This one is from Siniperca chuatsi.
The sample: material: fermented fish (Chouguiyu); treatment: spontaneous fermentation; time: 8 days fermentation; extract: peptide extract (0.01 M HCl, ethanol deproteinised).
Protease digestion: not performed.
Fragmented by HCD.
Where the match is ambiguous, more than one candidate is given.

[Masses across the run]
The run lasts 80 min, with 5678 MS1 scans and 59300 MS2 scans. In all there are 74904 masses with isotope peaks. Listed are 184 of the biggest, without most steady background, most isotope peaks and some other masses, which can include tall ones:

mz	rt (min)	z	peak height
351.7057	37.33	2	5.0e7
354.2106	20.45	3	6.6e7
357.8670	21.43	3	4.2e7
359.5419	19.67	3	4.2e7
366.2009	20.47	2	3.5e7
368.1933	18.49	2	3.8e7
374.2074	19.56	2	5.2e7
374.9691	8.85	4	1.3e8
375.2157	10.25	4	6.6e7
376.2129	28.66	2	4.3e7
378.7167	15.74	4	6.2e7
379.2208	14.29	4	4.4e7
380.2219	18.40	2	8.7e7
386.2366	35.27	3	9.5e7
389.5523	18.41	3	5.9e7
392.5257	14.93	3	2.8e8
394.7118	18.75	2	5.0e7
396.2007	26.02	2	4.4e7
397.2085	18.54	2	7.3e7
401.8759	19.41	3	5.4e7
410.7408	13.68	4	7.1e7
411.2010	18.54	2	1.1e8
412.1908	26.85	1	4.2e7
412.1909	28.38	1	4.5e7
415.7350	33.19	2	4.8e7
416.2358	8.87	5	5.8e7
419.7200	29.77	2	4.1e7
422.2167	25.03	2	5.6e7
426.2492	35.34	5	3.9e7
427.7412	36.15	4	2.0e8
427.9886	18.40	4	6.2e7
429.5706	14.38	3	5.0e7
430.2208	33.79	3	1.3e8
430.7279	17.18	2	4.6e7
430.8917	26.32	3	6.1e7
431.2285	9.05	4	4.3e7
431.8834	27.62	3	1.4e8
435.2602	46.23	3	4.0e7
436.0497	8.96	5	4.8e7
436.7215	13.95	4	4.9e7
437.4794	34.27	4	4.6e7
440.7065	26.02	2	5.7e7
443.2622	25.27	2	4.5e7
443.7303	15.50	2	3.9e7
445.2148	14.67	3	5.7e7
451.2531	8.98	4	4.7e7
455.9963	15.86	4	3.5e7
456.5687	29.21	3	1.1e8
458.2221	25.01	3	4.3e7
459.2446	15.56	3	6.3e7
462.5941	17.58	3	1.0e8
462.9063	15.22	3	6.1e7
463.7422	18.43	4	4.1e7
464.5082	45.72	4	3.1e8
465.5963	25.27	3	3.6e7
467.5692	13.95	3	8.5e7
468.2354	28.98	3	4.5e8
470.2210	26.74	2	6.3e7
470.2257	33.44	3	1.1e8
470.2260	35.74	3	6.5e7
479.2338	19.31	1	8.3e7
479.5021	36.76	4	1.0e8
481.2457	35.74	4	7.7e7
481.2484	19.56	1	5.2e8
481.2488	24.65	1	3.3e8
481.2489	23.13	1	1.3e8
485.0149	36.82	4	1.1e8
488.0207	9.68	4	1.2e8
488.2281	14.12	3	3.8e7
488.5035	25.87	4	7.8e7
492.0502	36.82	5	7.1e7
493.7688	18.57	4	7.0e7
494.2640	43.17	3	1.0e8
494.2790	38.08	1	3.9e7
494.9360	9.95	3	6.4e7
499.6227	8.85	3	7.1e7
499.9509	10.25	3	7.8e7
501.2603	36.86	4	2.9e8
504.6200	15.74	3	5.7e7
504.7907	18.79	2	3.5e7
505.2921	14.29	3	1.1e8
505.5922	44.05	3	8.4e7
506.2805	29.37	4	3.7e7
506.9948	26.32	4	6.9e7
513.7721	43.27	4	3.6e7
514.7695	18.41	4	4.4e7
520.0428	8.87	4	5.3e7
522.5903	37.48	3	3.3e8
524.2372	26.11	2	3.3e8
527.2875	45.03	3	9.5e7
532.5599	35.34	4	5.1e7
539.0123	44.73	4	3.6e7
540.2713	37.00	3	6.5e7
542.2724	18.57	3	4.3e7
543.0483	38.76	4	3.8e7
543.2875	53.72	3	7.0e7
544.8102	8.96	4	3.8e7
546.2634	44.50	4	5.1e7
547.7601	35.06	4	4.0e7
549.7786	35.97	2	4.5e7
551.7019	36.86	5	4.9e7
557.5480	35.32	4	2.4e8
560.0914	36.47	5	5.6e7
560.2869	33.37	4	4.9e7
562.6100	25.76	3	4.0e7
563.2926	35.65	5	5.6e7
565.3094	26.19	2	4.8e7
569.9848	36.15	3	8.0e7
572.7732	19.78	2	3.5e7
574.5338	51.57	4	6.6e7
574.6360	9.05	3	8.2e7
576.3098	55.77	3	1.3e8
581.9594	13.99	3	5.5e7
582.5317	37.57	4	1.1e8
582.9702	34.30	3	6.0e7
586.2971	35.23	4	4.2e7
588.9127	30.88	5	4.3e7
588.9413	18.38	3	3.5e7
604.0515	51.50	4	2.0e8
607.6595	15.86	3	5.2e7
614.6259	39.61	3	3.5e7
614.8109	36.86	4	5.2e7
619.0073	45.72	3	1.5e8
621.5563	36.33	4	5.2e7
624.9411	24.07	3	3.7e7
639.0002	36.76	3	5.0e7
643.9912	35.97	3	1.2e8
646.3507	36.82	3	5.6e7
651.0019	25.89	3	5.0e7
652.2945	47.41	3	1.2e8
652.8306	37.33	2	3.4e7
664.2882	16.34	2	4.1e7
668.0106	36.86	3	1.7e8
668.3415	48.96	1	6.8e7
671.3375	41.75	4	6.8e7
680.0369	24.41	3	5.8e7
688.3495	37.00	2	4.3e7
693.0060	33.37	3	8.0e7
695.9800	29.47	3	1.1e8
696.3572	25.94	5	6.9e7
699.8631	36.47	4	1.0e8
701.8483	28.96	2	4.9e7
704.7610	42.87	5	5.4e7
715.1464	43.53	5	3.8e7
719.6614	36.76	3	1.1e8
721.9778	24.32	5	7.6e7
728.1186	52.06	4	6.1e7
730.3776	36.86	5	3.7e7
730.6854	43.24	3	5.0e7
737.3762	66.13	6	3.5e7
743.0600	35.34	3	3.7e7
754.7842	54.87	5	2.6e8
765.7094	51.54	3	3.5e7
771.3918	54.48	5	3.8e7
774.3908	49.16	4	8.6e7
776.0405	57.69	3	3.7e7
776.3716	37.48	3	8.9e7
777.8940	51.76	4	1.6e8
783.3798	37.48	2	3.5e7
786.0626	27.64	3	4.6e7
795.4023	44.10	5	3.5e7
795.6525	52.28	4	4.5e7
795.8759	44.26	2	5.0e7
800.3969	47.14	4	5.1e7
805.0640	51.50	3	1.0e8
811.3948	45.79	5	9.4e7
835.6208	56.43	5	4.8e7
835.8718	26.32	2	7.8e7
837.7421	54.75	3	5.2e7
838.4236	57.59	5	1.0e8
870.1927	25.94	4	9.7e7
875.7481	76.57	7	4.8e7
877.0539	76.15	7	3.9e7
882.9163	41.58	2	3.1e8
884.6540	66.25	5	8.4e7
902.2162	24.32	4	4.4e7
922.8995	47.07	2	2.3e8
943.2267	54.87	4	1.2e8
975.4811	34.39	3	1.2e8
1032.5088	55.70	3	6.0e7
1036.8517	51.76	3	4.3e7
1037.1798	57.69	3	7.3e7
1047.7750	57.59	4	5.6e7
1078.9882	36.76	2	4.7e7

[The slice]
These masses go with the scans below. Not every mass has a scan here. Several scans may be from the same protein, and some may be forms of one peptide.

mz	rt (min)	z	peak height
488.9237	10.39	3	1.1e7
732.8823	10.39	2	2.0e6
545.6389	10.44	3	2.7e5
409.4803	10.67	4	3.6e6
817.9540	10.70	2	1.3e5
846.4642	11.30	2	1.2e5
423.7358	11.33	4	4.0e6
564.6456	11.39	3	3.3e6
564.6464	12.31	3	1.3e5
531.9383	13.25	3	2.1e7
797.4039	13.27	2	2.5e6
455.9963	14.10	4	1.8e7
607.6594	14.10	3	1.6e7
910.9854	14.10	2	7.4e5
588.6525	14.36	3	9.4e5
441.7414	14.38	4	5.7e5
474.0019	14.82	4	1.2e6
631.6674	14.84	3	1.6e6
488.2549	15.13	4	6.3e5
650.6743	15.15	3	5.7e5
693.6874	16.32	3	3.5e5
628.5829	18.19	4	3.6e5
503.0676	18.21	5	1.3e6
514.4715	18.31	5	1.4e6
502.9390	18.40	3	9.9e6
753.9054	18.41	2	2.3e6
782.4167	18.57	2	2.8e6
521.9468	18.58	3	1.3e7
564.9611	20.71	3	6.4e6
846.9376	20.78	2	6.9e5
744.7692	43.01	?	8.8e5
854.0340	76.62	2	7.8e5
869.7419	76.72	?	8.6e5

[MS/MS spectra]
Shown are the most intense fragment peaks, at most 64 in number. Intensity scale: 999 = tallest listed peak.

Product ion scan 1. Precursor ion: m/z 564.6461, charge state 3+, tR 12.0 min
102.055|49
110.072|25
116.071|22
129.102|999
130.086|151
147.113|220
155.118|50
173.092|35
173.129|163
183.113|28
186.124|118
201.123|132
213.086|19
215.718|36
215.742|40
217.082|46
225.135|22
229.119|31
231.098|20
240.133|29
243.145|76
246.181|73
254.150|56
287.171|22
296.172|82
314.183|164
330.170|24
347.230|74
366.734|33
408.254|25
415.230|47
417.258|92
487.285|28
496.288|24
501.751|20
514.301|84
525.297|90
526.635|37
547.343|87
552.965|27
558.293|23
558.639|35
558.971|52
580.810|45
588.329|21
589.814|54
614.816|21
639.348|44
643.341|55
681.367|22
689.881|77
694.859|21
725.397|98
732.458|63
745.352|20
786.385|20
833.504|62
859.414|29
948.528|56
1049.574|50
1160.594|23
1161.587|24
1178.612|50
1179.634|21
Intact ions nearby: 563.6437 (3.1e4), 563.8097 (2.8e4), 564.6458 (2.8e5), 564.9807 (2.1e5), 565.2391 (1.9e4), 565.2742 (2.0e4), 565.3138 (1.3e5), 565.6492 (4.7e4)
Hits:
1. GGKATVETDTGKTVTVK 99%
Fragment assignments:
immonium E: 102.055
y1-H2O+: 129.102
y1-NH3+: 130.086
y1+: 147.113
int(AT): 173.092
int(TV-CO): 173.129
int(TV-H2O): 183.113
int(GK): 186.124
int(TV): 201.123
int(ET-H2O): 213.086
int(TD): 217.082
b3-H2O+: 225.135
int(VE): 229.119
int(ET): 231.098
b3+: 243.145
y2+: 246.181
int(TGK): 287.171
b4-H2O+: 296.172
b4+: 314.183
y3+: 347.230
y7++: 366.734
y8-H2O++: 408.254
b5+: 415.230
y8++: 417.258
b6-H2O+: 496.288
b6+: 514.301
y10++: 525.297
y5+: 547.343
p-H2O+++: 558.639
p-NH3+++: 558.971
y11-H2O++: 580.810
y11++: 589.814
b13-H2O++: 614.816
y12++: 639.348
b7+: 643.341
y13-NH3++: 681.367
y13++: 689.881
y14++: 725.397
y7+: 732.458
y8+: 833.504
b9+: 859.414
y9+: 948.528
y10+: 1049.574
y11-H2O+: 1160.594
y11-NH3+: 1161.587
y11+: 1178.612

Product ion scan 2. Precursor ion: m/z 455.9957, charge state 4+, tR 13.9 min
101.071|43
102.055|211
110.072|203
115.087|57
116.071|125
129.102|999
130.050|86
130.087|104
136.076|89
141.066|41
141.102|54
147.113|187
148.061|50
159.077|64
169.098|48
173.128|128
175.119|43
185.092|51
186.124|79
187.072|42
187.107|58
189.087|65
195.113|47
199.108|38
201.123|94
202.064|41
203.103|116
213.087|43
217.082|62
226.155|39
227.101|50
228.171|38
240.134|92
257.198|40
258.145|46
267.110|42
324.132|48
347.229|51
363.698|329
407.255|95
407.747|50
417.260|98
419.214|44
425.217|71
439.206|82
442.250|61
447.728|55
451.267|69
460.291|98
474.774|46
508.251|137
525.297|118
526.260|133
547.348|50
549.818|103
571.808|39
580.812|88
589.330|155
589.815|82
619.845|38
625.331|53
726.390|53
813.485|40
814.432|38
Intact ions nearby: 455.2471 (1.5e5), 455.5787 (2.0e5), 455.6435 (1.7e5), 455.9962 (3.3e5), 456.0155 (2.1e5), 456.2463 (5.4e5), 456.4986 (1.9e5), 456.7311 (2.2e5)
Relative to scan 1, the neutral mass is about 129.04 Da heavier. The peaks in common include that scan's y1+, y3+, y5+, y8++, y10++ and y11++.
Hits:
1. EGGKATVETDTGKTVTVK 90%
Fragment assignments:
a1+: 102.055
y1-H2O+: 129.102
y1-NH3+: 130.087
y1+: 147.113
a2+: 159.077
b2+: 187.072
y2-H2O+: 228.171
y3+: 347.229
y8++: 417.260
b5-H2O+: 425.217
y9++: 474.774
y10++: 525.297
b6-H2O+: 526.260
y5+: 547.348
y11-H2O++: 580.812
y11++: 589.815
b7-H2O+: 625.331

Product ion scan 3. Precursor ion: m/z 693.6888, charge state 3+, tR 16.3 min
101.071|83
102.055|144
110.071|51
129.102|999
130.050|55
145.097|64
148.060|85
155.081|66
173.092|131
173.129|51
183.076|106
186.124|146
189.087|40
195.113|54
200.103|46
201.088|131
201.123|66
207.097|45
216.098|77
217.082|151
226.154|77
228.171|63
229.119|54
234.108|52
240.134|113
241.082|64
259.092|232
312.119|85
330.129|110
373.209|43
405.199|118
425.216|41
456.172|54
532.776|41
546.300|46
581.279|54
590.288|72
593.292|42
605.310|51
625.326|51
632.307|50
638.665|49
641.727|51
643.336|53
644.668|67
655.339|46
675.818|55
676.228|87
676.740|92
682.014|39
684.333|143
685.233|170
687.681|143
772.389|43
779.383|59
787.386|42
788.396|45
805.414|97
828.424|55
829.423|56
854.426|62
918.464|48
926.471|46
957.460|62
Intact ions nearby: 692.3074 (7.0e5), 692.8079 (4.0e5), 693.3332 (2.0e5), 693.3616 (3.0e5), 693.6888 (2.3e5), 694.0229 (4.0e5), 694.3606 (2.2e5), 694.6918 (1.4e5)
Relative to scan 2, this peptide measures about 258.09 Da heavier. Moved by the same mass, divided by the ion's charge: that scan's y1+ to 405.199 (y3+ here), y3+ to 605.310 (y5+ here), y8++ to 546.300 (y10++ here).
Hits:
1. EGGKATVETDTGKTVTVKEE 90%
Fragment assignments:
a1+: 102.055
y1-H2O+: 130.050
y1+: 148.060
a3+: 216.098
y2-H2O+: 259.092
y3+: 405.199
b5-H2O+: 425.216
y10++: 546.300
y5+: 605.310
b7-H2O+: 625.326
b7+: 643.336
p-H2O+++: 687.681
b8+: 772.389
b16-H2O++: 779.383
b16++: 788.396
b17-NH3++: 829.423
y16++: 854.426

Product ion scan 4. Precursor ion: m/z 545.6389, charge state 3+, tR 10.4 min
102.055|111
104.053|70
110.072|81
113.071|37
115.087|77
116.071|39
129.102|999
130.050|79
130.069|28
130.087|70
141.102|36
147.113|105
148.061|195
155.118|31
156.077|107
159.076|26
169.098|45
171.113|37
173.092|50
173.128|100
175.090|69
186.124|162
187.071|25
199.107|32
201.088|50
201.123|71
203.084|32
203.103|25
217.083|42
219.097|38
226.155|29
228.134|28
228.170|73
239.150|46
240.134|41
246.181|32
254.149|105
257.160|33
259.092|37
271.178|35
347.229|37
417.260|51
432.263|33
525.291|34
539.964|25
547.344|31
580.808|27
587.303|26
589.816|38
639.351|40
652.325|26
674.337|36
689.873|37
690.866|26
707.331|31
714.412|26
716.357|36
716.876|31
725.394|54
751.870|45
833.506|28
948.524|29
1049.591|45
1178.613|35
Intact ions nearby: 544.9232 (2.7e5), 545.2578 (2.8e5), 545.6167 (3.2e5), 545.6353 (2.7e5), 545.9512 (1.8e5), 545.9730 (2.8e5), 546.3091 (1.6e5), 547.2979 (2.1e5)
Compared with scan 1, the neutral mass is about 57.02 Da lighter. Recurring here: that scan's y9+, y10+, y10++, y11+, y11++, y12++, y13++ and y14++. Moved by the same mass: that scan's b3+ to 186.124 (b2+ here), b4+ to 257.160 (b3+ here).
Hits:
1. GKATVETDTGKTVTVK 99%
Fragment assignments:
immonium E: 102.055
y1-H2O+: 129.102
y1-NH3+: 130.087
y1+: 147.113
b2-NH3+: 169.098
b2+: 186.124
y2-H2O+: 228.170
b3-H2O+: 239.150
b3-NH3+: 240.134
y2+: 246.181
b3+: 257.160
y3+: 347.229
y8++: 417.260
y10++: 525.291
p-NH3+++: 539.964
y5+: 547.344
y11-H2O++: 580.808
y11++: 589.816
y12++: 639.351
y13++: 689.873
y14-NH3++: 716.876
y14++: 725.394
y8+: 833.506
y9+: 948.524
y10+: 1049.591
y11+: 1178.613

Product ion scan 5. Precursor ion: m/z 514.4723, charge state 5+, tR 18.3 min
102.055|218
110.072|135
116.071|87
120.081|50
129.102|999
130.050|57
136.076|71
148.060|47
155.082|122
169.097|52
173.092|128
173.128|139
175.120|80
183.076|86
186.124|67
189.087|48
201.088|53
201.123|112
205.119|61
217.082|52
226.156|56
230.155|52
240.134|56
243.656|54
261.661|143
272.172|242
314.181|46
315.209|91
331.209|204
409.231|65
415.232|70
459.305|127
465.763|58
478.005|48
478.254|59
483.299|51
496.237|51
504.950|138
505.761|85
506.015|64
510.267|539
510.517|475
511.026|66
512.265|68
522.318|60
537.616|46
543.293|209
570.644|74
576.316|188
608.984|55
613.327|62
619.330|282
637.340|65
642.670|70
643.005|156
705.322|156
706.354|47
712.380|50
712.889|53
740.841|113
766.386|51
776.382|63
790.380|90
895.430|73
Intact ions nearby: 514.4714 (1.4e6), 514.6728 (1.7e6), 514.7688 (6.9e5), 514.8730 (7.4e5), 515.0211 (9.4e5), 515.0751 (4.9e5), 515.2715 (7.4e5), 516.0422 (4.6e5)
Hits:
1. GGKATVETDTGKTVTVKEEDIHPR 99%
Fragment assignments:
immonium E: 102.055
immonium H: 110.072
y1+: 175.120
y3++: 205.119
y4++: 261.661
y2+: 272.172
b4+: 314.181
y3+: 409.231
b5+: 415.232
y8++: 512.265
y4+: 522.318
y15+++: 570.644
y16+++: 608.984
y5-H2O+: 619.330
y5+: 637.340
y17+++: 642.670
y17+++ isotope: 643.005
y12++: 712.380
y6+: 766.386
y7+: 895.430

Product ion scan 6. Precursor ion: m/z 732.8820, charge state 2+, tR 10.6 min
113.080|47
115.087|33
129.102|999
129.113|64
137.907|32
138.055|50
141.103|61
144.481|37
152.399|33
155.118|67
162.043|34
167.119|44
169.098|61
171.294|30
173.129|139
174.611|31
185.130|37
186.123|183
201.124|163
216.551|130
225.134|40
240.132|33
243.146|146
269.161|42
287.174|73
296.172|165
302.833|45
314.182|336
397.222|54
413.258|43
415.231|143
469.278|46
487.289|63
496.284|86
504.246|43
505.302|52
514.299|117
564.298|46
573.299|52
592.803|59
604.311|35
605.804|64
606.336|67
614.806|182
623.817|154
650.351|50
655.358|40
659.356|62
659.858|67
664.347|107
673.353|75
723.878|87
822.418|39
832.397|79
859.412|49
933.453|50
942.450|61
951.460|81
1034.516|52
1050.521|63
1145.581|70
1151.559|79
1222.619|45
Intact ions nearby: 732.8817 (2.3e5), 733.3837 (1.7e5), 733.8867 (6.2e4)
Relative to scan 1, the neutral mass is about 227.17 Da lighter. The peaks in common include scan 1's b3+, b4+, b5+, b6+ and b9+. Moved by the same mass: scan 1's y7+ to 505.302 (y5+ here), y8+ to 606.336 (y6+ here), y10+ to 822.418 (y8+ here), y11+ to 951.460 (y9+ here).
Hits:
1. GGKATVETDTGKTVT 99%
Fragment assignments:
int(GK): 186.123
y2-H2O+: 201.124
b3-H2O+: 225.134
b3+: 243.146
b4-H2O+: 296.172
b4+: 314.182
b5-H2O+: 397.222
b5+: 415.231
y5-H2O+: 487.289
b6-H2O+: 496.284
y5+: 505.302
b6+: 514.299
b12-H2O++: 564.298
b12++: 573.299
y6+: 606.336
b13-H2O++: 614.806
b13++: 623.817
b14-H2O++: 664.347
b14++: 673.353
p-H2O++: 723.878
y8+: 822.418
b9+: 859.412
y9-H2O+: 933.453
b10-H2O+: 942.450
y9+: 951.460
y10+: 1050.521
b12+: 1145.581
y11+: 1151.559
y12+: 1222.619

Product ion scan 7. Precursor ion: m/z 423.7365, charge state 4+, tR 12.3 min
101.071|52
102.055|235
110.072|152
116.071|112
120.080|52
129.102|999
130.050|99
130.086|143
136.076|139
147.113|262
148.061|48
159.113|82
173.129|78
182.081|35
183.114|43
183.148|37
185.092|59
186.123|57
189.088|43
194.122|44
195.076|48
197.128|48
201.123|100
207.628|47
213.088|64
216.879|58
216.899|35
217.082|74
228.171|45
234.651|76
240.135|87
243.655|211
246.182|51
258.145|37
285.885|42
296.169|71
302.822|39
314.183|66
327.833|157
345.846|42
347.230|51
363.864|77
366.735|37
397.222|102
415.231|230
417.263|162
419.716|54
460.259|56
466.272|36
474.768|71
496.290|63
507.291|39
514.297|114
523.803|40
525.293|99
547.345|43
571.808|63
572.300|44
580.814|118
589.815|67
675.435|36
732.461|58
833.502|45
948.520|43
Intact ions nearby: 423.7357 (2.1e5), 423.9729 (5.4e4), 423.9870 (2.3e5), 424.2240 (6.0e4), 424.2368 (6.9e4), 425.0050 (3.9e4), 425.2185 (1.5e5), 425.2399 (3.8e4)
The same neutral mass as scan 1, in a different charge state and at about the same time. Shared peaks include that scan's y5+, y7+, y7++, y8+, y8++, y9+, y10++ and y11++.
Hits:
1. GGKATVETDTGKTVTVK 99%
Fragment assignments:
immonium E: 102.055
y1-H2O+: 129.102
y1-NH3+: 130.086
y1+: 147.113
y2-H2O+: 228.171
y2+: 246.182
b4-H2O+: 296.169
b4+: 314.183
y3+: 347.230
y7++: 366.735
b5-H2O+: 397.222
b5+: 415.231
y8++: 417.263
y13+++: 460.259
y9++: 474.768
b6-H2O+: 496.290
b6+: 514.297
y10++: 525.293
y5+: 547.345
y11-H2O++: 580.814
y11++: 589.815
y6+: 675.435
y7+: 732.461
y8+: 833.502
y9+: 948.520

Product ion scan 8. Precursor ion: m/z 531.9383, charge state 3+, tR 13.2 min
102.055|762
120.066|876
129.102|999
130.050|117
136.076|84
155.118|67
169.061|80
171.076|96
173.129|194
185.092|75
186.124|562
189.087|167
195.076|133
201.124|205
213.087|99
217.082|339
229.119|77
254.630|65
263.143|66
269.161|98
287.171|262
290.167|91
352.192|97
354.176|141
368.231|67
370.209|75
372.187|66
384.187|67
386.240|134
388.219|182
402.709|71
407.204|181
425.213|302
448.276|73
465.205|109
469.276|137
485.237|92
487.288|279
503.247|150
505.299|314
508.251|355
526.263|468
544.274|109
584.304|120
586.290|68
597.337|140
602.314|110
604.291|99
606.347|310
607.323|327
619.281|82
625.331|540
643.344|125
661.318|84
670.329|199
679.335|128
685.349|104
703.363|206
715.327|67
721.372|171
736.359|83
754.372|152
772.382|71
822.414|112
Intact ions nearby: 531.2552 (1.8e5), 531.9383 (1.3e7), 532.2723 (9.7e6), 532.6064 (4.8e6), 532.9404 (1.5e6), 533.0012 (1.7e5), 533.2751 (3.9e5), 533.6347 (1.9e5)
Against scan 6, the neutral mass is about 129.04 Da heavier. Shared peaks include that scan's y5+, y6+ and y8+. Moved by the same mass: that scan's b3+ to 372.187 (b4+ here), b5+ to 544.274 (b6+ here), b6+ to 643.344 (b7+ here).
Hits:
1. EGGKATVETDTGKTVT 99%
Fragment assignments:
a1+: 102.055
y1+: 120.066
b2-H2O+: 169.061
int(GK): 186.124
int(TD-CO): 189.087
y2-H2O+: 201.124
int(TD): 217.082
int(VE): 229.119
int(TGK-H2O): 269.161
int(TGK): 287.171
b4-H2O+: 354.176
b4+: 372.187
int(GKTV): 386.240
int(TGKT): 388.219
y8-H2O++: 402.709
b5-H2O+: 425.213
y4+: 448.276
y5-H2O+: 487.288
y5+: 505.299
p-NH3+++: 526.263
b6+: 544.274
y6+: 606.347
b7-H2O+: 625.331
b7+: 643.344
b14-H2O++: 679.335
y7-H2O+: 703.363
y7+: 721.372
b8-H2O+: 754.372
b8+: 772.382
y8+: 822.414

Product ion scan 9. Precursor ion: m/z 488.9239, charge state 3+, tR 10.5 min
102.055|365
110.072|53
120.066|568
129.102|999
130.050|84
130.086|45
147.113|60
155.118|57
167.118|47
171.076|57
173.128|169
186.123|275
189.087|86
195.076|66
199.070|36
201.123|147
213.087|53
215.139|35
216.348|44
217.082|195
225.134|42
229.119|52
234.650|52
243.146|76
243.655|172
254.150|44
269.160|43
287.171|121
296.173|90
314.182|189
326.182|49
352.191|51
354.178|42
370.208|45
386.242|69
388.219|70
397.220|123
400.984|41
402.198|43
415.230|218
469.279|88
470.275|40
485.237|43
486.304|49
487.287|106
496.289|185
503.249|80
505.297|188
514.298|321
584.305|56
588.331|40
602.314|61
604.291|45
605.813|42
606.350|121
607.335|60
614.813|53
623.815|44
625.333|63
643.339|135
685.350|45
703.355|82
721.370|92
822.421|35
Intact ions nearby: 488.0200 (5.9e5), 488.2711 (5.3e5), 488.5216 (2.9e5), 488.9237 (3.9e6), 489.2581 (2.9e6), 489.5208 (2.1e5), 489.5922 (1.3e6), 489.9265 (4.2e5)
The same neutral mass as scan 6, at another charge and at about the same time. Shared peaks include that scan's b3+, b4+, b5+, b6+, b13++, y5+, y6+ and y8+.
Hits:
1. GGKATVETDTGKTVT 99%
Fragment assignments:
y1-H2O+: 102.055
y1+: 120.066
int(GK): 186.123
int(TD-CO): 189.087
int(TD-H2O): 199.070
y2-H2O+: 201.123
int(TD): 217.082
b3-H2O+: 225.134
int(VE): 229.119
b3+: 243.146
int(TGK-H2O): 269.160
int(TGK): 287.171
b4-H2O+: 296.173
b4+: 314.182
int(GKTV): 386.242
int(TGKT): 388.219
b5-H2O+: 397.220
int(DTGK): 402.198
b5+: 415.230
a6+: 486.304
y5-H2O+: 487.287
b6-H2O+: 496.289
y5+: 505.297
b6+: 514.298
y6-H2O+: 588.331
y6+: 606.350
b13-H2O++: 614.813
b13++: 623.815
b7-H2O+: 625.333
b7+: 643.339
y7-H2O+: 703.355
y7+: 721.370
y8+: 822.421

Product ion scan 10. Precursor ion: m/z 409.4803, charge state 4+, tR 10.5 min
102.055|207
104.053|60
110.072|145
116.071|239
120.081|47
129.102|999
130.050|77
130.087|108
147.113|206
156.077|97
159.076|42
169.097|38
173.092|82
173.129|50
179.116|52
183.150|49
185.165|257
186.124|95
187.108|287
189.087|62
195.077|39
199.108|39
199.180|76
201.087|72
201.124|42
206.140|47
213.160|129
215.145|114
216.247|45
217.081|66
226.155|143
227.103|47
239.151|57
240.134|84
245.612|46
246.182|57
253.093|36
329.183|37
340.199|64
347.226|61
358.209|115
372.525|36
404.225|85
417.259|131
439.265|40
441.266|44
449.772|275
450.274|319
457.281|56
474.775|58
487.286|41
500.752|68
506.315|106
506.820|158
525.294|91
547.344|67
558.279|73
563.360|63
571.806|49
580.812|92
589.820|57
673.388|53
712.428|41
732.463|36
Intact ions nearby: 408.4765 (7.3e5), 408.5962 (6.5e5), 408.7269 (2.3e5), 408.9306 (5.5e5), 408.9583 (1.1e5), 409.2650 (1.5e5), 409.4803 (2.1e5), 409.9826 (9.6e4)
Same neutral mass as scan 4, at another charge and at about the same time. The peaks in common include scan 4's b2+, y1+, y2+, y3+, y5+, y8++, y10++ and y11++.
Hits:
1. GKATVETDTGKTVTVK 99%
Fragment assignments:
immonium E: 102.055
b3-H2O++: 120.081
y1-H2O+: 129.102
y1-NH3+: 130.087
y1+: 147.113
b2-NH3+: 169.097
b2+: 186.124
b3-H2O+: 239.151
b3-NH3+: 240.134
y2+: 246.182
b4-H2O+: 340.199
y3+: 347.226
b4+: 358.209
y8++: 417.259
b5-H2O+: 439.265
b5+: 457.281
y9++: 474.775
y10++: 525.294
y5+: 547.344
y11-H2O++: 580.812
y11++: 589.820
y7+: 732.463

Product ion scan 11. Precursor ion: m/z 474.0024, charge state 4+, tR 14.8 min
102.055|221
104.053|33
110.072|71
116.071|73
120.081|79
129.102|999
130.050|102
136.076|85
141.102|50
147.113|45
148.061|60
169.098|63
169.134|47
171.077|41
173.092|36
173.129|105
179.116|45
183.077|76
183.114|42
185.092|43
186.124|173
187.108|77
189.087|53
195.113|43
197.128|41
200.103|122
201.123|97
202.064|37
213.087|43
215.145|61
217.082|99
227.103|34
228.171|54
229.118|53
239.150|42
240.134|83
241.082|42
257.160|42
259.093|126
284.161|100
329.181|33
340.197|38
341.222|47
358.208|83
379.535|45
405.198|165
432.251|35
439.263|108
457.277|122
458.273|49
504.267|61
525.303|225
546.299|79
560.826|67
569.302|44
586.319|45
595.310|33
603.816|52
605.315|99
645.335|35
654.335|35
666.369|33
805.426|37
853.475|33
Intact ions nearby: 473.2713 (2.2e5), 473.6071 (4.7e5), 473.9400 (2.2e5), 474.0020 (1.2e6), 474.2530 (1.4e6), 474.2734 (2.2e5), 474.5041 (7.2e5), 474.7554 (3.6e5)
Relative to scan 3, the neutral mass is about 186.06 Da lighter. The peaks in common include that scan's y1+, y3+, y5+ and y10++. Shifted by that mass: scan 3's b7+ to 457.277 (b5+ here), b8+ to 586.319 (b6+ here).
Hits:
1. GKATVETDTGKTVTVKEE 99%
Fragment assignments:
immonium E: 102.055
b3-H2O++: 120.081
y1-H2O+: 130.050
y1+: 148.061
b2-NH3+: 169.098
b2+: 186.124
b3-H2O+: 239.150
b3-NH3+: 240.134
b3+: 257.160
y2-H2O+: 259.093
b4-H2O+: 340.197
b4+: 358.208
y3+: 405.198
b5-H2O+: 439.263
b5+: 457.277
y4+: 504.267
y10++: 546.299
b6+: 586.319
b12++: 595.310
y11++: 603.816
y5+: 605.315
y12-H2O++: 645.335
y12++: 654.335
y7+: 805.426

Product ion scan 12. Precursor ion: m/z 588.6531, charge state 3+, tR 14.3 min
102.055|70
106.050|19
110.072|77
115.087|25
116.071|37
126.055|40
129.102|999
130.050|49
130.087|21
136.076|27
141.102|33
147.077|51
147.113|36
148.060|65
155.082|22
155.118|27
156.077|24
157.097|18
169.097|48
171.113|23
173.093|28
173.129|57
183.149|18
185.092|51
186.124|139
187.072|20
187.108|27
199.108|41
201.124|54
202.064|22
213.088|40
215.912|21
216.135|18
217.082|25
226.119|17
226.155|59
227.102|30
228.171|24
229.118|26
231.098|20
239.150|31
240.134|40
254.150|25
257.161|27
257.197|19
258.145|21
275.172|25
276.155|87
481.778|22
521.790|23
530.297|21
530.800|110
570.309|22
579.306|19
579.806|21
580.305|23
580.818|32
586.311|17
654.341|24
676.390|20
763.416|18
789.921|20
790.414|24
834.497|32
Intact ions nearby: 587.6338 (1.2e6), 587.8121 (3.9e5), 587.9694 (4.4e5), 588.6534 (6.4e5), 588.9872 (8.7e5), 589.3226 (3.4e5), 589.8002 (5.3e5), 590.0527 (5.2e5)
Against scan 4, this peptide measures about 129.04 Da heavier. The peaks in common include that scan's b2+ and b3+. Shifted by that mass, divided by the ion's charge: scan 4's y1+ to 276.155 (y2+ here), y5+ to 676.390 (y6+ here), y8++ to 481.778 (y9++ here), y11++ to 654.341 (y12++ here), y14++ to 789.921 (y15++ here).
Hits:
1. GKATVETDTGKTVTVKE 99%
Fragment assignments:
immonium E: 102.055
y1-H2O+: 130.050
y1+: 148.060
b2-NH3+: 169.097
b2+: 186.124
b3-H2O+: 239.150
b3-NH3+: 240.134
b3+: 257.161
y2-H2O+: 258.145
y2+: 276.155
y9++: 481.778
y10-H2O++: 530.297
y11-H2O++: 580.818
b6+: 586.311
y12++: 654.341
y6+: 676.390
y15++: 789.921

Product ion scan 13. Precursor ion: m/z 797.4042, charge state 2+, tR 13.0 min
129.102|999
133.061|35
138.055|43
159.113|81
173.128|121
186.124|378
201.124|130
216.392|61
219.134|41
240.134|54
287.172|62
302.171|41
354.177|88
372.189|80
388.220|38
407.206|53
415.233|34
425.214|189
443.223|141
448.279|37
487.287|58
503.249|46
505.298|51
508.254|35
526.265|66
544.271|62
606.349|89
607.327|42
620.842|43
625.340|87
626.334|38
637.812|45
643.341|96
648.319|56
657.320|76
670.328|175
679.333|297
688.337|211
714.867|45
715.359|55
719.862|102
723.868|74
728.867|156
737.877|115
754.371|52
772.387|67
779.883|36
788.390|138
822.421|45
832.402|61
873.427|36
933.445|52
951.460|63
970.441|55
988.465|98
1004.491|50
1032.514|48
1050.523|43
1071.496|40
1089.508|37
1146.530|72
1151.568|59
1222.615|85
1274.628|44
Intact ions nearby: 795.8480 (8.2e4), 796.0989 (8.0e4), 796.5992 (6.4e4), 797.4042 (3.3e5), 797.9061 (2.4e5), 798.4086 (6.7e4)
The same neutral mass as scan 8, at another charge and at about the same time. Shared peaks include that scan's b4+, b6+, b7+, b8+, y4+, y5+, y6+ and y8+.
Hits:
1. EGGKATVETDTGKTVT 99%
Fragment assignments:
int(GK): 186.124
y2-H2O+: 201.124
y2+: 219.134
int(TGK): 287.172
y3-H2O+: 302.171
b4-H2O+: 354.177
b4+: 372.189
int(TGKT): 388.220
a5+: 415.233
b5-H2O+: 425.214
b5+: 443.223
y4+: 448.279
y5-H2O+: 487.287
y5+: 505.298
b6-H2O+: 526.265
b6+: 544.271
y6+: 606.349
b7-H2O+: 625.340
b13++: 637.812
b7+: 643.341
b14-H2O++: 679.333
b14++: 688.337
y15-H2O++: 723.868
b15-H2O++: 728.867
b15++: 737.877
b8-H2O+: 754.371
b8+: 772.387
p-H2O++: 788.390
y8+: 822.421
b9+: 873.427
y9-H2O+: 933.445
y9+: 951.460
b10-H2O+: 970.441
b10+: 988.465
y10-H2O+: 1032.514
y10+: 1050.523
b11-H2O+: 1071.496
b11+: 1089.508
b12+: 1146.530
y11+: 1151.568
y12+: 1222.615
b13+: 1274.628

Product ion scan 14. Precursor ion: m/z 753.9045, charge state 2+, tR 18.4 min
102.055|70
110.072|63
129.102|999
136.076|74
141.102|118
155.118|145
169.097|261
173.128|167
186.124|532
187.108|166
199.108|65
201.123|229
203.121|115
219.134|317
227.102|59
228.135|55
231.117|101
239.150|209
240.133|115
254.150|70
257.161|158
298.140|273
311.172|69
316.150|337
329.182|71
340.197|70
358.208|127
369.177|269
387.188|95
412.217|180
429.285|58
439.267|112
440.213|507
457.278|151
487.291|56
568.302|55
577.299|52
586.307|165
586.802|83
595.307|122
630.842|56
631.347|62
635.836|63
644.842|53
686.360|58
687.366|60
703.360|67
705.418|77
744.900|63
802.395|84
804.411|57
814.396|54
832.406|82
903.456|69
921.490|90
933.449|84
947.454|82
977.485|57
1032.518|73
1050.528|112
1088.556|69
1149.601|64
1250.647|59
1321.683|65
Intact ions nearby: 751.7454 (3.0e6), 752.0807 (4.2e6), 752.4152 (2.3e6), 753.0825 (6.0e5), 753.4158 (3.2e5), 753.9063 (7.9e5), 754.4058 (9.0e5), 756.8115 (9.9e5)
Relative to scan 10, the neutral mass is about 128.10 Da lighter. Shared peaks include that scan's b2+, b4+ and b5+. Shifted by that mass: that scan's y3+ to 219.134 (y2+ here).
Hits:
1. GKATVETDTGKTVTV 99%
Fragment assignments:
immonium E: 102.055
b2-NH3+: 169.097
b2+: 186.124
y2-H2O+: 201.123
y2+: 219.134
b3-H2O+: 239.150
b3-NH3+: 240.133
b3+: 257.161
b4-H2O+: 340.197
b4+: 358.208
a5+: 429.285
b5-H2O+: 439.267
b5+: 457.278
b12-H2O++: 586.307
b12++: 595.307
b13-H2O++: 635.836
b13++: 644.842
b14-H2O++: 686.360
b7+: 687.366
y7+: 705.418
p-H2O++: 744.900
b8+: 802.395
y9+: 921.490
y10-H2O+: 1032.518
y10+: 1050.528
b11+: 1088.556
y11+: 1149.601
y12+: 1250.647
y13+: 1321.683

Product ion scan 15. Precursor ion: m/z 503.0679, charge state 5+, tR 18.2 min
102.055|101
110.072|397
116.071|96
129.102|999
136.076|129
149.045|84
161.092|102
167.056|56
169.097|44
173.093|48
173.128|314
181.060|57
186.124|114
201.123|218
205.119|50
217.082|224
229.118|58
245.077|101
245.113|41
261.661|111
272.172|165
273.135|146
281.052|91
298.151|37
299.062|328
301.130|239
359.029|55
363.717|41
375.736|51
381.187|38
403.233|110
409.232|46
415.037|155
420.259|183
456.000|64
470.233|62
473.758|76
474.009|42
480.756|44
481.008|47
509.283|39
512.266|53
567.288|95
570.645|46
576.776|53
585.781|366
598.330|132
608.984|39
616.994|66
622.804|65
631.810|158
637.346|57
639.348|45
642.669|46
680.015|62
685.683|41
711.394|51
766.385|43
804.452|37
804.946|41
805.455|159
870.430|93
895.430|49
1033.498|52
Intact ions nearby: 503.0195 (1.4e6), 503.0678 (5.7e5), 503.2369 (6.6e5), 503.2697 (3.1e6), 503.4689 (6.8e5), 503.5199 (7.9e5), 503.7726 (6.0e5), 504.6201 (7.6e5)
Relative to scan 5, this peptide measures about 57.02 Da lighter. The peaks in common include that scan's y4++, y5+, y6+, y7+, y8++, y15+++, y16+++ and y17+++.
Hits:
1. GKATVETDTGKTVTVKEEDIHPR 99%
Fragment assignments:
immonium E: 102.055
immonium H: 110.072
b2-NH3+: 169.097
b2+: 186.124
y3++: 205.119
y4++: 261.661
y2+: 272.172
y3+: 409.232
y8++: 512.266
y15+++: 570.645
y16+++: 608.984
y5+: 637.346
y17+++: 642.669
y18+++: 685.683
y6+: 766.385
y14++: 804.946
y7+: 895.430

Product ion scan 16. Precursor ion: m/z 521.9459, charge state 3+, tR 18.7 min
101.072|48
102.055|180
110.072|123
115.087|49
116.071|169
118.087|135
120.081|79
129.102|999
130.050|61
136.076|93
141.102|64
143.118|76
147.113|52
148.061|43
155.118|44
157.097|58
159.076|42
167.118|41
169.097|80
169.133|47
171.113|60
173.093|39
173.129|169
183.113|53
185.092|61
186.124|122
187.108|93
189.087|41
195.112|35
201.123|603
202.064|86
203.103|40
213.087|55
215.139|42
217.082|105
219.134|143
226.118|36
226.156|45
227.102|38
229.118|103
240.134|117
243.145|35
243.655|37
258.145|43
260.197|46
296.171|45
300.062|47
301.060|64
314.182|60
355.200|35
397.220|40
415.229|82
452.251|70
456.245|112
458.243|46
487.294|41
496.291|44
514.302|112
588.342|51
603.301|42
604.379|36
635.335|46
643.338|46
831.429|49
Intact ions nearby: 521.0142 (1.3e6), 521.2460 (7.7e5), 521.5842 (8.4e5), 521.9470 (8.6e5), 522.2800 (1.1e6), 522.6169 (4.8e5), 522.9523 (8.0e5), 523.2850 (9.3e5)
Relative to scan 14, the neutral mass is about 57.02 Da heavier. The peaks in common include scan 14's y2+. Moved by the same mass: scan 14's b2+ to 243.145 (b3+ here), b3+ to 314.182 (b4+ here), b4+ to 415.229 (b5+ here), b5+ to 514.302 (b6+ here).
Hits:
1. GGKATVETDTGKTVTV 90%
Fragment assignments:
immonium E: 102.055
y1+: 118.087
y2-H2O+: 201.123
y2+: 219.134
b3-NH3+: 226.118
b3+: 243.145
b4-H2O+: 296.171
b4+: 314.182
b5-H2O+: 397.220
b5+: 415.229
b6-H2O+: 496.291
b6+: 514.302
b7+: 643.338

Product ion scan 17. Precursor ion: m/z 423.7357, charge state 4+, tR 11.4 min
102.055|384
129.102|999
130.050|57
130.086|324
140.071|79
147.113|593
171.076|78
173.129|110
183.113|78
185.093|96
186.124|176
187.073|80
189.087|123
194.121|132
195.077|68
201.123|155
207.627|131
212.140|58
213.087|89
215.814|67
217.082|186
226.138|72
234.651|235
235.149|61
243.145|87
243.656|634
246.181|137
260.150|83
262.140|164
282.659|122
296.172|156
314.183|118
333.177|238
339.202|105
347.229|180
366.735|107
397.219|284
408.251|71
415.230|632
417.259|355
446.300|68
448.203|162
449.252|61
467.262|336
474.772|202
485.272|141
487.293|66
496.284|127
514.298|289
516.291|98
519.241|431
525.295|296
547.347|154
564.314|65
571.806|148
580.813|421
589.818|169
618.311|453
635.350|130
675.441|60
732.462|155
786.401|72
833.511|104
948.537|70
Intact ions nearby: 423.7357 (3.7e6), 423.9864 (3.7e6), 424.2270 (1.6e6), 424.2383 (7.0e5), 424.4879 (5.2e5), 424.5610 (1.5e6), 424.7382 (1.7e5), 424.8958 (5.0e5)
The same neutral mass as scan 1, at another charge. Shared peaks include that scan's y5+, y7+, y7++, y8+, y8++, y9+, y10++ and y11++.
Hits:
1. GGKATVETDTGKTVTVK 99%
Fragment assignments:
immonium E: 102.055
y1-H2O+: 129.102
y1-NH3+: 130.086
y1+: 147.113
int(TV-CO): 173.129
int(TV-H2O): 183.113
int(GK): 186.124
int(TD-CO): 189.087
int(TV): 201.123
int(TD): 217.082
b3+: 243.145
y2+: 246.181
b4-H2O+: 296.172
b4+: 314.183
y3+: 347.229
y7++: 366.735
b5-H2O+: 397.219
y8-H2O++: 408.251
b5+: 415.230
y8++: 417.259
y4+: 446.300
y9++: 474.772
b6-H2O+: 496.284
b6+: 514.298
y10-H2O++: 516.291
y10++: 525.295
y5+: 547.347
y11-H2O++: 580.813
y11++: 589.818
y6+: 675.441
y7+: 732.462
y8+: 833.511
y9+: 948.537

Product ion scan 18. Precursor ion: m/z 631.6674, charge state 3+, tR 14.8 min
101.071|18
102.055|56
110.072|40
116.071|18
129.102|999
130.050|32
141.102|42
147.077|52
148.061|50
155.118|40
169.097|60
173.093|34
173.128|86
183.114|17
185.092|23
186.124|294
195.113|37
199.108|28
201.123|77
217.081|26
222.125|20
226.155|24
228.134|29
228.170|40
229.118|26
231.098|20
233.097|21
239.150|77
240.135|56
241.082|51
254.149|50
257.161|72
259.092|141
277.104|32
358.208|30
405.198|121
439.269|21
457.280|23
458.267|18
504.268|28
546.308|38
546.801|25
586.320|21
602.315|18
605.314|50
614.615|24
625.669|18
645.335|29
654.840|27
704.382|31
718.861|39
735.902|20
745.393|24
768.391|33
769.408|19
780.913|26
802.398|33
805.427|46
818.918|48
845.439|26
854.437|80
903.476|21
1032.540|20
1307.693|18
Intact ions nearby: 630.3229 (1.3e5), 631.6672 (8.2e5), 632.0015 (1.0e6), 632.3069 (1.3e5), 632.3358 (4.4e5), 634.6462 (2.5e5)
The same neutral mass as scan 11, in a different charge state and at about the same time. Recurring here: scan 11's b4+, b5+, b6+, y1+, y3+, y4+, y5+ and y7+.
Hits:
1. GKATVETDTGKTVTVKEE 99%
Fragment assignments:
immonium E: 102.055
y1-H2O+: 130.050
y1+: 148.061
b2-NH3+: 169.097
int(AT): 173.093
int(TV-CO): 173.128
int(TV-H2O): 183.114
b2+: 186.124
int(TV): 201.123
int(TD): 217.081
int(VK): 228.170
int(VE): 229.118
int(ET): 231.098
b3-H2O+: 239.150
b3-NH3+: 240.135
b3+: 257.161
y2-H2O+: 259.092
y2+: 277.104
b4+: 358.208
y3+: 405.198
b5-H2O+: 439.269
b5+: 457.280
y4+: 504.268
b6+: 586.320
y5+: 605.314
p-H2O+++: 625.669
y12-H2O++: 645.335
y6+: 704.382
y13++: 718.861
y14++: 768.391
b8+: 802.398
y7+: 805.427
y15++: 818.918
y16-H2O++: 845.439
y16++: 854.437

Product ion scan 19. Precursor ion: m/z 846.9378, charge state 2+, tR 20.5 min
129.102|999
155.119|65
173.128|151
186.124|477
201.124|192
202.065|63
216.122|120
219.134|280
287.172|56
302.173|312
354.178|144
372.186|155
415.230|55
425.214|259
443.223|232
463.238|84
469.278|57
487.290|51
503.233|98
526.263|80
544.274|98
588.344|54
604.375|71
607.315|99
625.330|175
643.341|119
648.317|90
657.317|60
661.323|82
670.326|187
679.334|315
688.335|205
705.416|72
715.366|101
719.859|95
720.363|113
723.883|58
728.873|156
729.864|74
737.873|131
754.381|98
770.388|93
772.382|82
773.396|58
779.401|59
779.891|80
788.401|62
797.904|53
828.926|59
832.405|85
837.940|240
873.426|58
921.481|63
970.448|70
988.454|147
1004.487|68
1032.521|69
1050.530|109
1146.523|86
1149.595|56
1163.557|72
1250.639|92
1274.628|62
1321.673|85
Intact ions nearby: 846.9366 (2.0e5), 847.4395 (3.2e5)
Against scan 13, this peptide measures about 99.07 Da heavier. Recurring here: that scan's b7+, b8+, b9+, b10+, b12+, b13+, b14++ and b15++. Shifted by that mass: scan 13's y5+ to 604.375 (y6+ here), y6+ to 705.416 (y7+ here), y8+ to 921.481 (y9+ here), y9+ to 1050.530 (y10+ here), y10+ to 1149.595 (y11+ here).
Hits:
1. EGGKATVETDTGKTVTV 99%
Fragment assignments:
int(GK): 186.124
y2-H2O+: 201.124
y2+: 219.134
int(TGK): 287.172
int(TVT): 302.173
b4-H2O+: 354.178
b4+: 372.186
a5+: 415.230
b5-H2O+: 425.214
b5+: 443.223
b6-H2O+: 526.263
b6+: 544.274
y6+: 604.375
b7-H2O+: 625.330
b7+: 643.341
b14-H2O++: 679.334
b14++: 688.335
y7+: 705.416
b15-H2O++: 728.873
b15++: 737.873
b8-H2O+: 754.381
b8+: 772.382
y16-H2O++: 773.396
b16-H2O++: 779.401
b16-NH3++: 779.891
b16++: 788.401
p-H2O++: 837.940
b9+: 873.426
y9+: 921.481
b10-H2O+: 970.448
b10+: 988.454
y10-H2O+: 1032.521
y10+: 1050.530
b12+: 1146.523
y11+: 1149.595
y12+: 1250.639
b13+: 1274.628
y13+: 1321.673

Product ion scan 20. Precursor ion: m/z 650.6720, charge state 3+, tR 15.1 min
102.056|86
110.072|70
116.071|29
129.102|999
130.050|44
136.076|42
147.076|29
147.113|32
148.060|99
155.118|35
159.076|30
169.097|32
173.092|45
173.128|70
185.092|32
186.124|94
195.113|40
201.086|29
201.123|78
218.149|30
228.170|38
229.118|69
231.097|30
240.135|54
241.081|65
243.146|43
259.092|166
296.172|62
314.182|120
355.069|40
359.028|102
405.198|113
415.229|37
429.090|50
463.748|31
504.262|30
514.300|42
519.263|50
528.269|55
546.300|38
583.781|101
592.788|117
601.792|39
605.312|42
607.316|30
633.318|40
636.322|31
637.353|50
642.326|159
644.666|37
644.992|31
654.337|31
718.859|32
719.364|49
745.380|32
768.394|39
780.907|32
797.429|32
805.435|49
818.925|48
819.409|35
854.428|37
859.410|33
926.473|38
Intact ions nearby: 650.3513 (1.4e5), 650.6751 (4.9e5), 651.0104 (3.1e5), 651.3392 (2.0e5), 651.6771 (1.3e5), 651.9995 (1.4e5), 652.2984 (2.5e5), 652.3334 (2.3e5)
Against scan 11, the neutral mass is about 57.01 Da heavier. The peaks in common include that scan's y1+, y3+, y4+, y5+, y7+, y10++ and y12++. Shifted by that mass: that scan's b3+ to 314.182 (b4+ here), b4+ to 415.229 (b5+ here), b5+ to 514.300 (b6+ here).
Hits:
1. GGKATVETDTGKTVTVKEE 99%
Fragment assignments:
immonium E: 102.056
y1-H2O+: 130.050
y1+: 148.060
b3+: 243.146
y2-H2O+: 259.092
b4-H2O+: 296.172
b4+: 314.182
y3+: 405.198
b5+: 415.229
y4+: 504.262
b6+: 514.300
y10++: 546.300
y5+: 605.312
p-H2O+++: 644.666
p-NH3+++: 644.992
y12++: 654.337
y13++: 718.859
y13++ isotope: 719.364
y14++: 768.394
y7+: 805.435
y15++: 818.925
y16++: 854.428
b9+: 859.410

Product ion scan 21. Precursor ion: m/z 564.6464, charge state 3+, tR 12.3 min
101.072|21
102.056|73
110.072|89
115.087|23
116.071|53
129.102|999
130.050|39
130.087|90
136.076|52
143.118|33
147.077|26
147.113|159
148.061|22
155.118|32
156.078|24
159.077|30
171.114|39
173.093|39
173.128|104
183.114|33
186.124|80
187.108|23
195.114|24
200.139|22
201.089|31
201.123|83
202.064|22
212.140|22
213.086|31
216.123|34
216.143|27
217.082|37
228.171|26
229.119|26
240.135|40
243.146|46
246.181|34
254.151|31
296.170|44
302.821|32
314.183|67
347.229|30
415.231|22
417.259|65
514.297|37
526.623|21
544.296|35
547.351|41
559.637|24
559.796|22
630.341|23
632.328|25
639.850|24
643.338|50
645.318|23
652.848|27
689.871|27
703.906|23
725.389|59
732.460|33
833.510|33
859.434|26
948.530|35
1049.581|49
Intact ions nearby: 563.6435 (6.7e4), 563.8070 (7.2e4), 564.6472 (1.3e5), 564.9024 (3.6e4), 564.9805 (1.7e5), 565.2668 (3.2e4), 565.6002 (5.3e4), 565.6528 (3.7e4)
Same neutral mass as scan 7, in a different charge state and at about the same time. The peaks in common include that scan's y1+, y2+, y3+, y5+, y7+, y8+, y8++ and y9+.
Hits:
1. GGKATVETDTGKTVTVK 99%
Fragment assignments:
immonium E: 102.056
y1-H2O+: 129.102
y1-NH3+: 130.087
y1+: 147.113
y2-H2O+: 228.171
b3+: 243.146
y2+: 246.181
b4-H2O+: 296.170
b4+: 314.183
y3+: 347.229
b5+: 415.231
y8++: 417.259
b6+: 514.297
y5+: 547.351
y12-H2O++: 630.341
b7+: 643.338
y13++: 689.871
y14++: 725.389
y7+: 732.460
y8+: 833.510
y9+: 948.530
y10+: 1049.581

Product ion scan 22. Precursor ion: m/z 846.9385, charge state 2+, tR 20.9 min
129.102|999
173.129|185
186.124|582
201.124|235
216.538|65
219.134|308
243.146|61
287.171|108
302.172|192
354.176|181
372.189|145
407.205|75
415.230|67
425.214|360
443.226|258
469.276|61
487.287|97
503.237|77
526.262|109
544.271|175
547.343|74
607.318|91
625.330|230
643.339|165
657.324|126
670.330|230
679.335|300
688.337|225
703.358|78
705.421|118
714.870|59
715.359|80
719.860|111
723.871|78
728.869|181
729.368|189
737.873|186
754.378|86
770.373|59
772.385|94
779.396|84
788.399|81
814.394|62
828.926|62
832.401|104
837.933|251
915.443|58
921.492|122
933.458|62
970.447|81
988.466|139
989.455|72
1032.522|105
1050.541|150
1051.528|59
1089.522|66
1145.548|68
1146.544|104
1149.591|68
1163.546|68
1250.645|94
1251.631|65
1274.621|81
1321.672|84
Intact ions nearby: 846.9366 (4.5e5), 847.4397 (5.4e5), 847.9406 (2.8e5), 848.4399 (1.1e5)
Same precursor as scan 19 and at about the same time. The peaks in common include that scan's b16++, y2+, y7+, y9+, y10+, y11+, y12+ and y13+.
Hits:
1. EGGKATVETDTGKTVTV 99%
Fragment assignments:
int(GK): 186.124
y2-H2O+: 201.124
y2+: 219.134
int(GGK): 243.146
int(TGK): 287.171
int(TVT): 302.172
b4-H2O+: 354.176
b4+: 372.189
a5+: 415.230
b5-H2O+: 425.214
b5+: 443.226
b6-H2O+: 526.262
b6+: 544.271
y5+: 547.343
b7-H2O+: 625.330
b7+: 643.339
b14-H2O++: 679.335
b14++: 688.337
y7+: 705.421
b15-H2O++: 728.869
b15-NH3++: 729.368
b15++: 737.873
b8-H2O+: 754.378
b8+: 772.385
b16-H2O++: 779.396
b16++: 788.399
p-H2O++: 837.933
y9+: 921.492
b10-H2O+: 970.447
b10+: 988.466
y10-H2O+: 1032.522
y10+: 1050.541
b11+: 1089.522
b12+: 1146.544
y11+: 1149.591
y12+: 1250.645
b13+: 1274.621
y13+: 1321.672

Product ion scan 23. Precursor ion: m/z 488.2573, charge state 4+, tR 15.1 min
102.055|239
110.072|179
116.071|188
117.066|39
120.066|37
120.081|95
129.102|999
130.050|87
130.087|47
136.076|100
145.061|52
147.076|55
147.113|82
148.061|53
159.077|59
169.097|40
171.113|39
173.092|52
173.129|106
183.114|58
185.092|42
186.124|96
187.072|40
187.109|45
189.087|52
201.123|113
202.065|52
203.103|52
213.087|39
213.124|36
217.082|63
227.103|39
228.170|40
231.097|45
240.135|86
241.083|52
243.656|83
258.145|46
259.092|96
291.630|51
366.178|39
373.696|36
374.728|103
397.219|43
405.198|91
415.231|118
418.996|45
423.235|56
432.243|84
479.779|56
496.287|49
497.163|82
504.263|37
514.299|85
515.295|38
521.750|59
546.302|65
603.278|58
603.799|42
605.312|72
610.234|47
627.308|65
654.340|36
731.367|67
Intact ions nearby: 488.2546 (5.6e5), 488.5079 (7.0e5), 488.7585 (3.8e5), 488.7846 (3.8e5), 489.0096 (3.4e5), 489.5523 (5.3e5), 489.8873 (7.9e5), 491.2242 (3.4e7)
Same neutral mass as scan 20, in a different charge state and at about the same time. The peaks in common include that scan's b5+, b6+, y1+, y3+, y4+, y5+, y10++ and y12++.
Hits:
1. GGKATVETDTGKTVTVKEE 90%
Fragment assignments:
immonium E: 102.055
y1-H2O+: 130.050
y1+: 148.061
y3++: 203.103
y2-H2O+: 259.092
b5-H2O+: 397.219
y3+: 405.198
b5+: 415.231
b6-H2O+: 496.287
y4+: 504.263
b6+: 514.299
y10++: 546.302
y5+: 605.312
y12++: 654.340

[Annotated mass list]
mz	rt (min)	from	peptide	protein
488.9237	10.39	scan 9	GGKATVETDTGKTVT	Fast skeletal muscle myosin heavy chain isoform 3 (G0YU50)
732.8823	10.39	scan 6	GGKATVETDTGKTVT	Fast skeletal muscle myosin heavy chain isoform 3 (G0YU50)
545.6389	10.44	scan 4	GKATVETDTGKTVTVK	Fast skeletal muscle myosin heavy chain isoform 3 (G0YU50)
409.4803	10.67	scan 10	GKATVETDTGKTVTVK	Fast skeletal muscle myosin heavy chain isoform 3 (G0YU50)
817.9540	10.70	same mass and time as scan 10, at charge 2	GKATVETDTGKTVTVK	Fast skeletal muscle myosin heavy chain isoform 3 (G0YU50)
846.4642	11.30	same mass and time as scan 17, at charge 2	GGKATVETDTGKTVTVK	Fast skeletal muscle myosin heavy chain isoform 3 (G0YU50)
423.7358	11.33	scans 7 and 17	GGKATVETDTGKTVTVK	Fast skeletal muscle myosin heavy chain isoform 3 (G0YU50)
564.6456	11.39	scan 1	GGKATVETDTGKTVTVK	Fast skeletal muscle myosin heavy chain isoform 3 (G0YU50)
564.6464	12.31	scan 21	GGKATVETDTGKTVTVK	Fast skeletal muscle myosin heavy chain isoform 3 (G0YU50)
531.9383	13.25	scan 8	EGGKATVETDTGKTVT	Fast skeletal muscle myosin heavy chain isoform 3 (G0YU50)
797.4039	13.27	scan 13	EGGKATVETDTGKTVT	Fast skeletal muscle myosin heavy chain isoform 3 (G0YU50)
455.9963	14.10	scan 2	EGGKATVETDTGKTVTVK	Fast skeletal muscle myosin heavy chain isoform 3 (G0YU50)
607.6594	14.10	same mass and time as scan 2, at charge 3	EGGKATVETDTGKTVTVK	Fast skeletal muscle myosin heavy chain isoform 3 (G0YU50)
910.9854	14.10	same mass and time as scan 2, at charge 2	EGGKATVETDTGKTVTVK	Fast skeletal muscle myosin heavy chain isoform 3 (G0YU50)
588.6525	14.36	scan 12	GKATVETDTGKTVTVKE	Fast skeletal muscle myosin heavy chain isoform 3 (G0YU50)
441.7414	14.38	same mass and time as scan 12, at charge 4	GKATVETDTGKTVTVKE	Fast skeletal muscle myosin heavy chain isoform 3 (G0YU50)
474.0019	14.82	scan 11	GKATVETDTGKTVTVKEE	Fast skeletal muscle myosin heavy chain isoform 3 (G0YU50)
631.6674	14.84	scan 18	GKATVETDTGKTVTVKEE	Fast skeletal muscle myosin heavy chain isoform 3 (G0YU50)
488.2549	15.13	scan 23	GGKATVETDTGKTVTVKEE	Fast skeletal muscle myosin heavy chain isoform 3 (G0YU50)
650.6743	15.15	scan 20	GGKATVETDTGKTVTVKEE	Fast skeletal muscle myosin heavy chain isoform 3 (G0YU50)
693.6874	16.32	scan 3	EGGKATVETDTGKTVTVKEE	Fast skeletal muscle myosin heavy chain isoform 3 (G0YU50)
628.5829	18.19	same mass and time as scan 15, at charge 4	GKATVETDTGKTVTVKEEDIHPR	Fast skeletal muscle myosin heavy chain isoform 3 (G0YU50)
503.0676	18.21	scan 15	GKATVETDTGKTVTVKEEDIHPR	Fast skeletal muscle myosin heavy chain isoform 3 (G0YU50)
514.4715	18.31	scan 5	GGKATVETDTGKTVTVKEEDIHPR	Fast skeletal muscle myosin heavy chain isoform 3 (G0YU50)
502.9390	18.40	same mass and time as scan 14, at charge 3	GKATVETDTGKTVTV	Fast skeletal muscle myosin heavy chain isoform 3 (G0YU50)
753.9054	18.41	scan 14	GKATVETDTGKTVTV	Fast skeletal muscle myosin heavy chain isoform 3 (G0YU50)
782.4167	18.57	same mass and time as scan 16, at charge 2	GGKATVETDTGKTVTV	Fast skeletal muscle myosin heavy chain isoform 3 (G0YU50)
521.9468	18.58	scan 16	GGKATVETDTGKTVTV	Fast skeletal muscle myosin heavy chain isoform 3 (G0YU50)
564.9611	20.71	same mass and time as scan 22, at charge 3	EGGKATVETDTGKTVTV	Fast skeletal muscle myosin heavy chain isoform 3 (G0YU50)
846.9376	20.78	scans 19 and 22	EGGKATVETDTGKTVTV	Fast skeletal muscle myosin heavy chain isoform 3 (G0YU50)
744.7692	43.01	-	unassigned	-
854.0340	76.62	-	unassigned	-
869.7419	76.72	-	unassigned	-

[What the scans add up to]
- Scans 1, 2, 3, 4, 5, 6, 7, 8, 9, 10, 11, 12, 13, 14, 15, 16, 17, 18, 19, 20, 21, 22 and 23: 14 peptides of Fast skeletal muscle myosin heavy chain isoform 3 (G0YU50, Siniperca chuatsi). These scans cover residues 56-80 of its 1937 residues.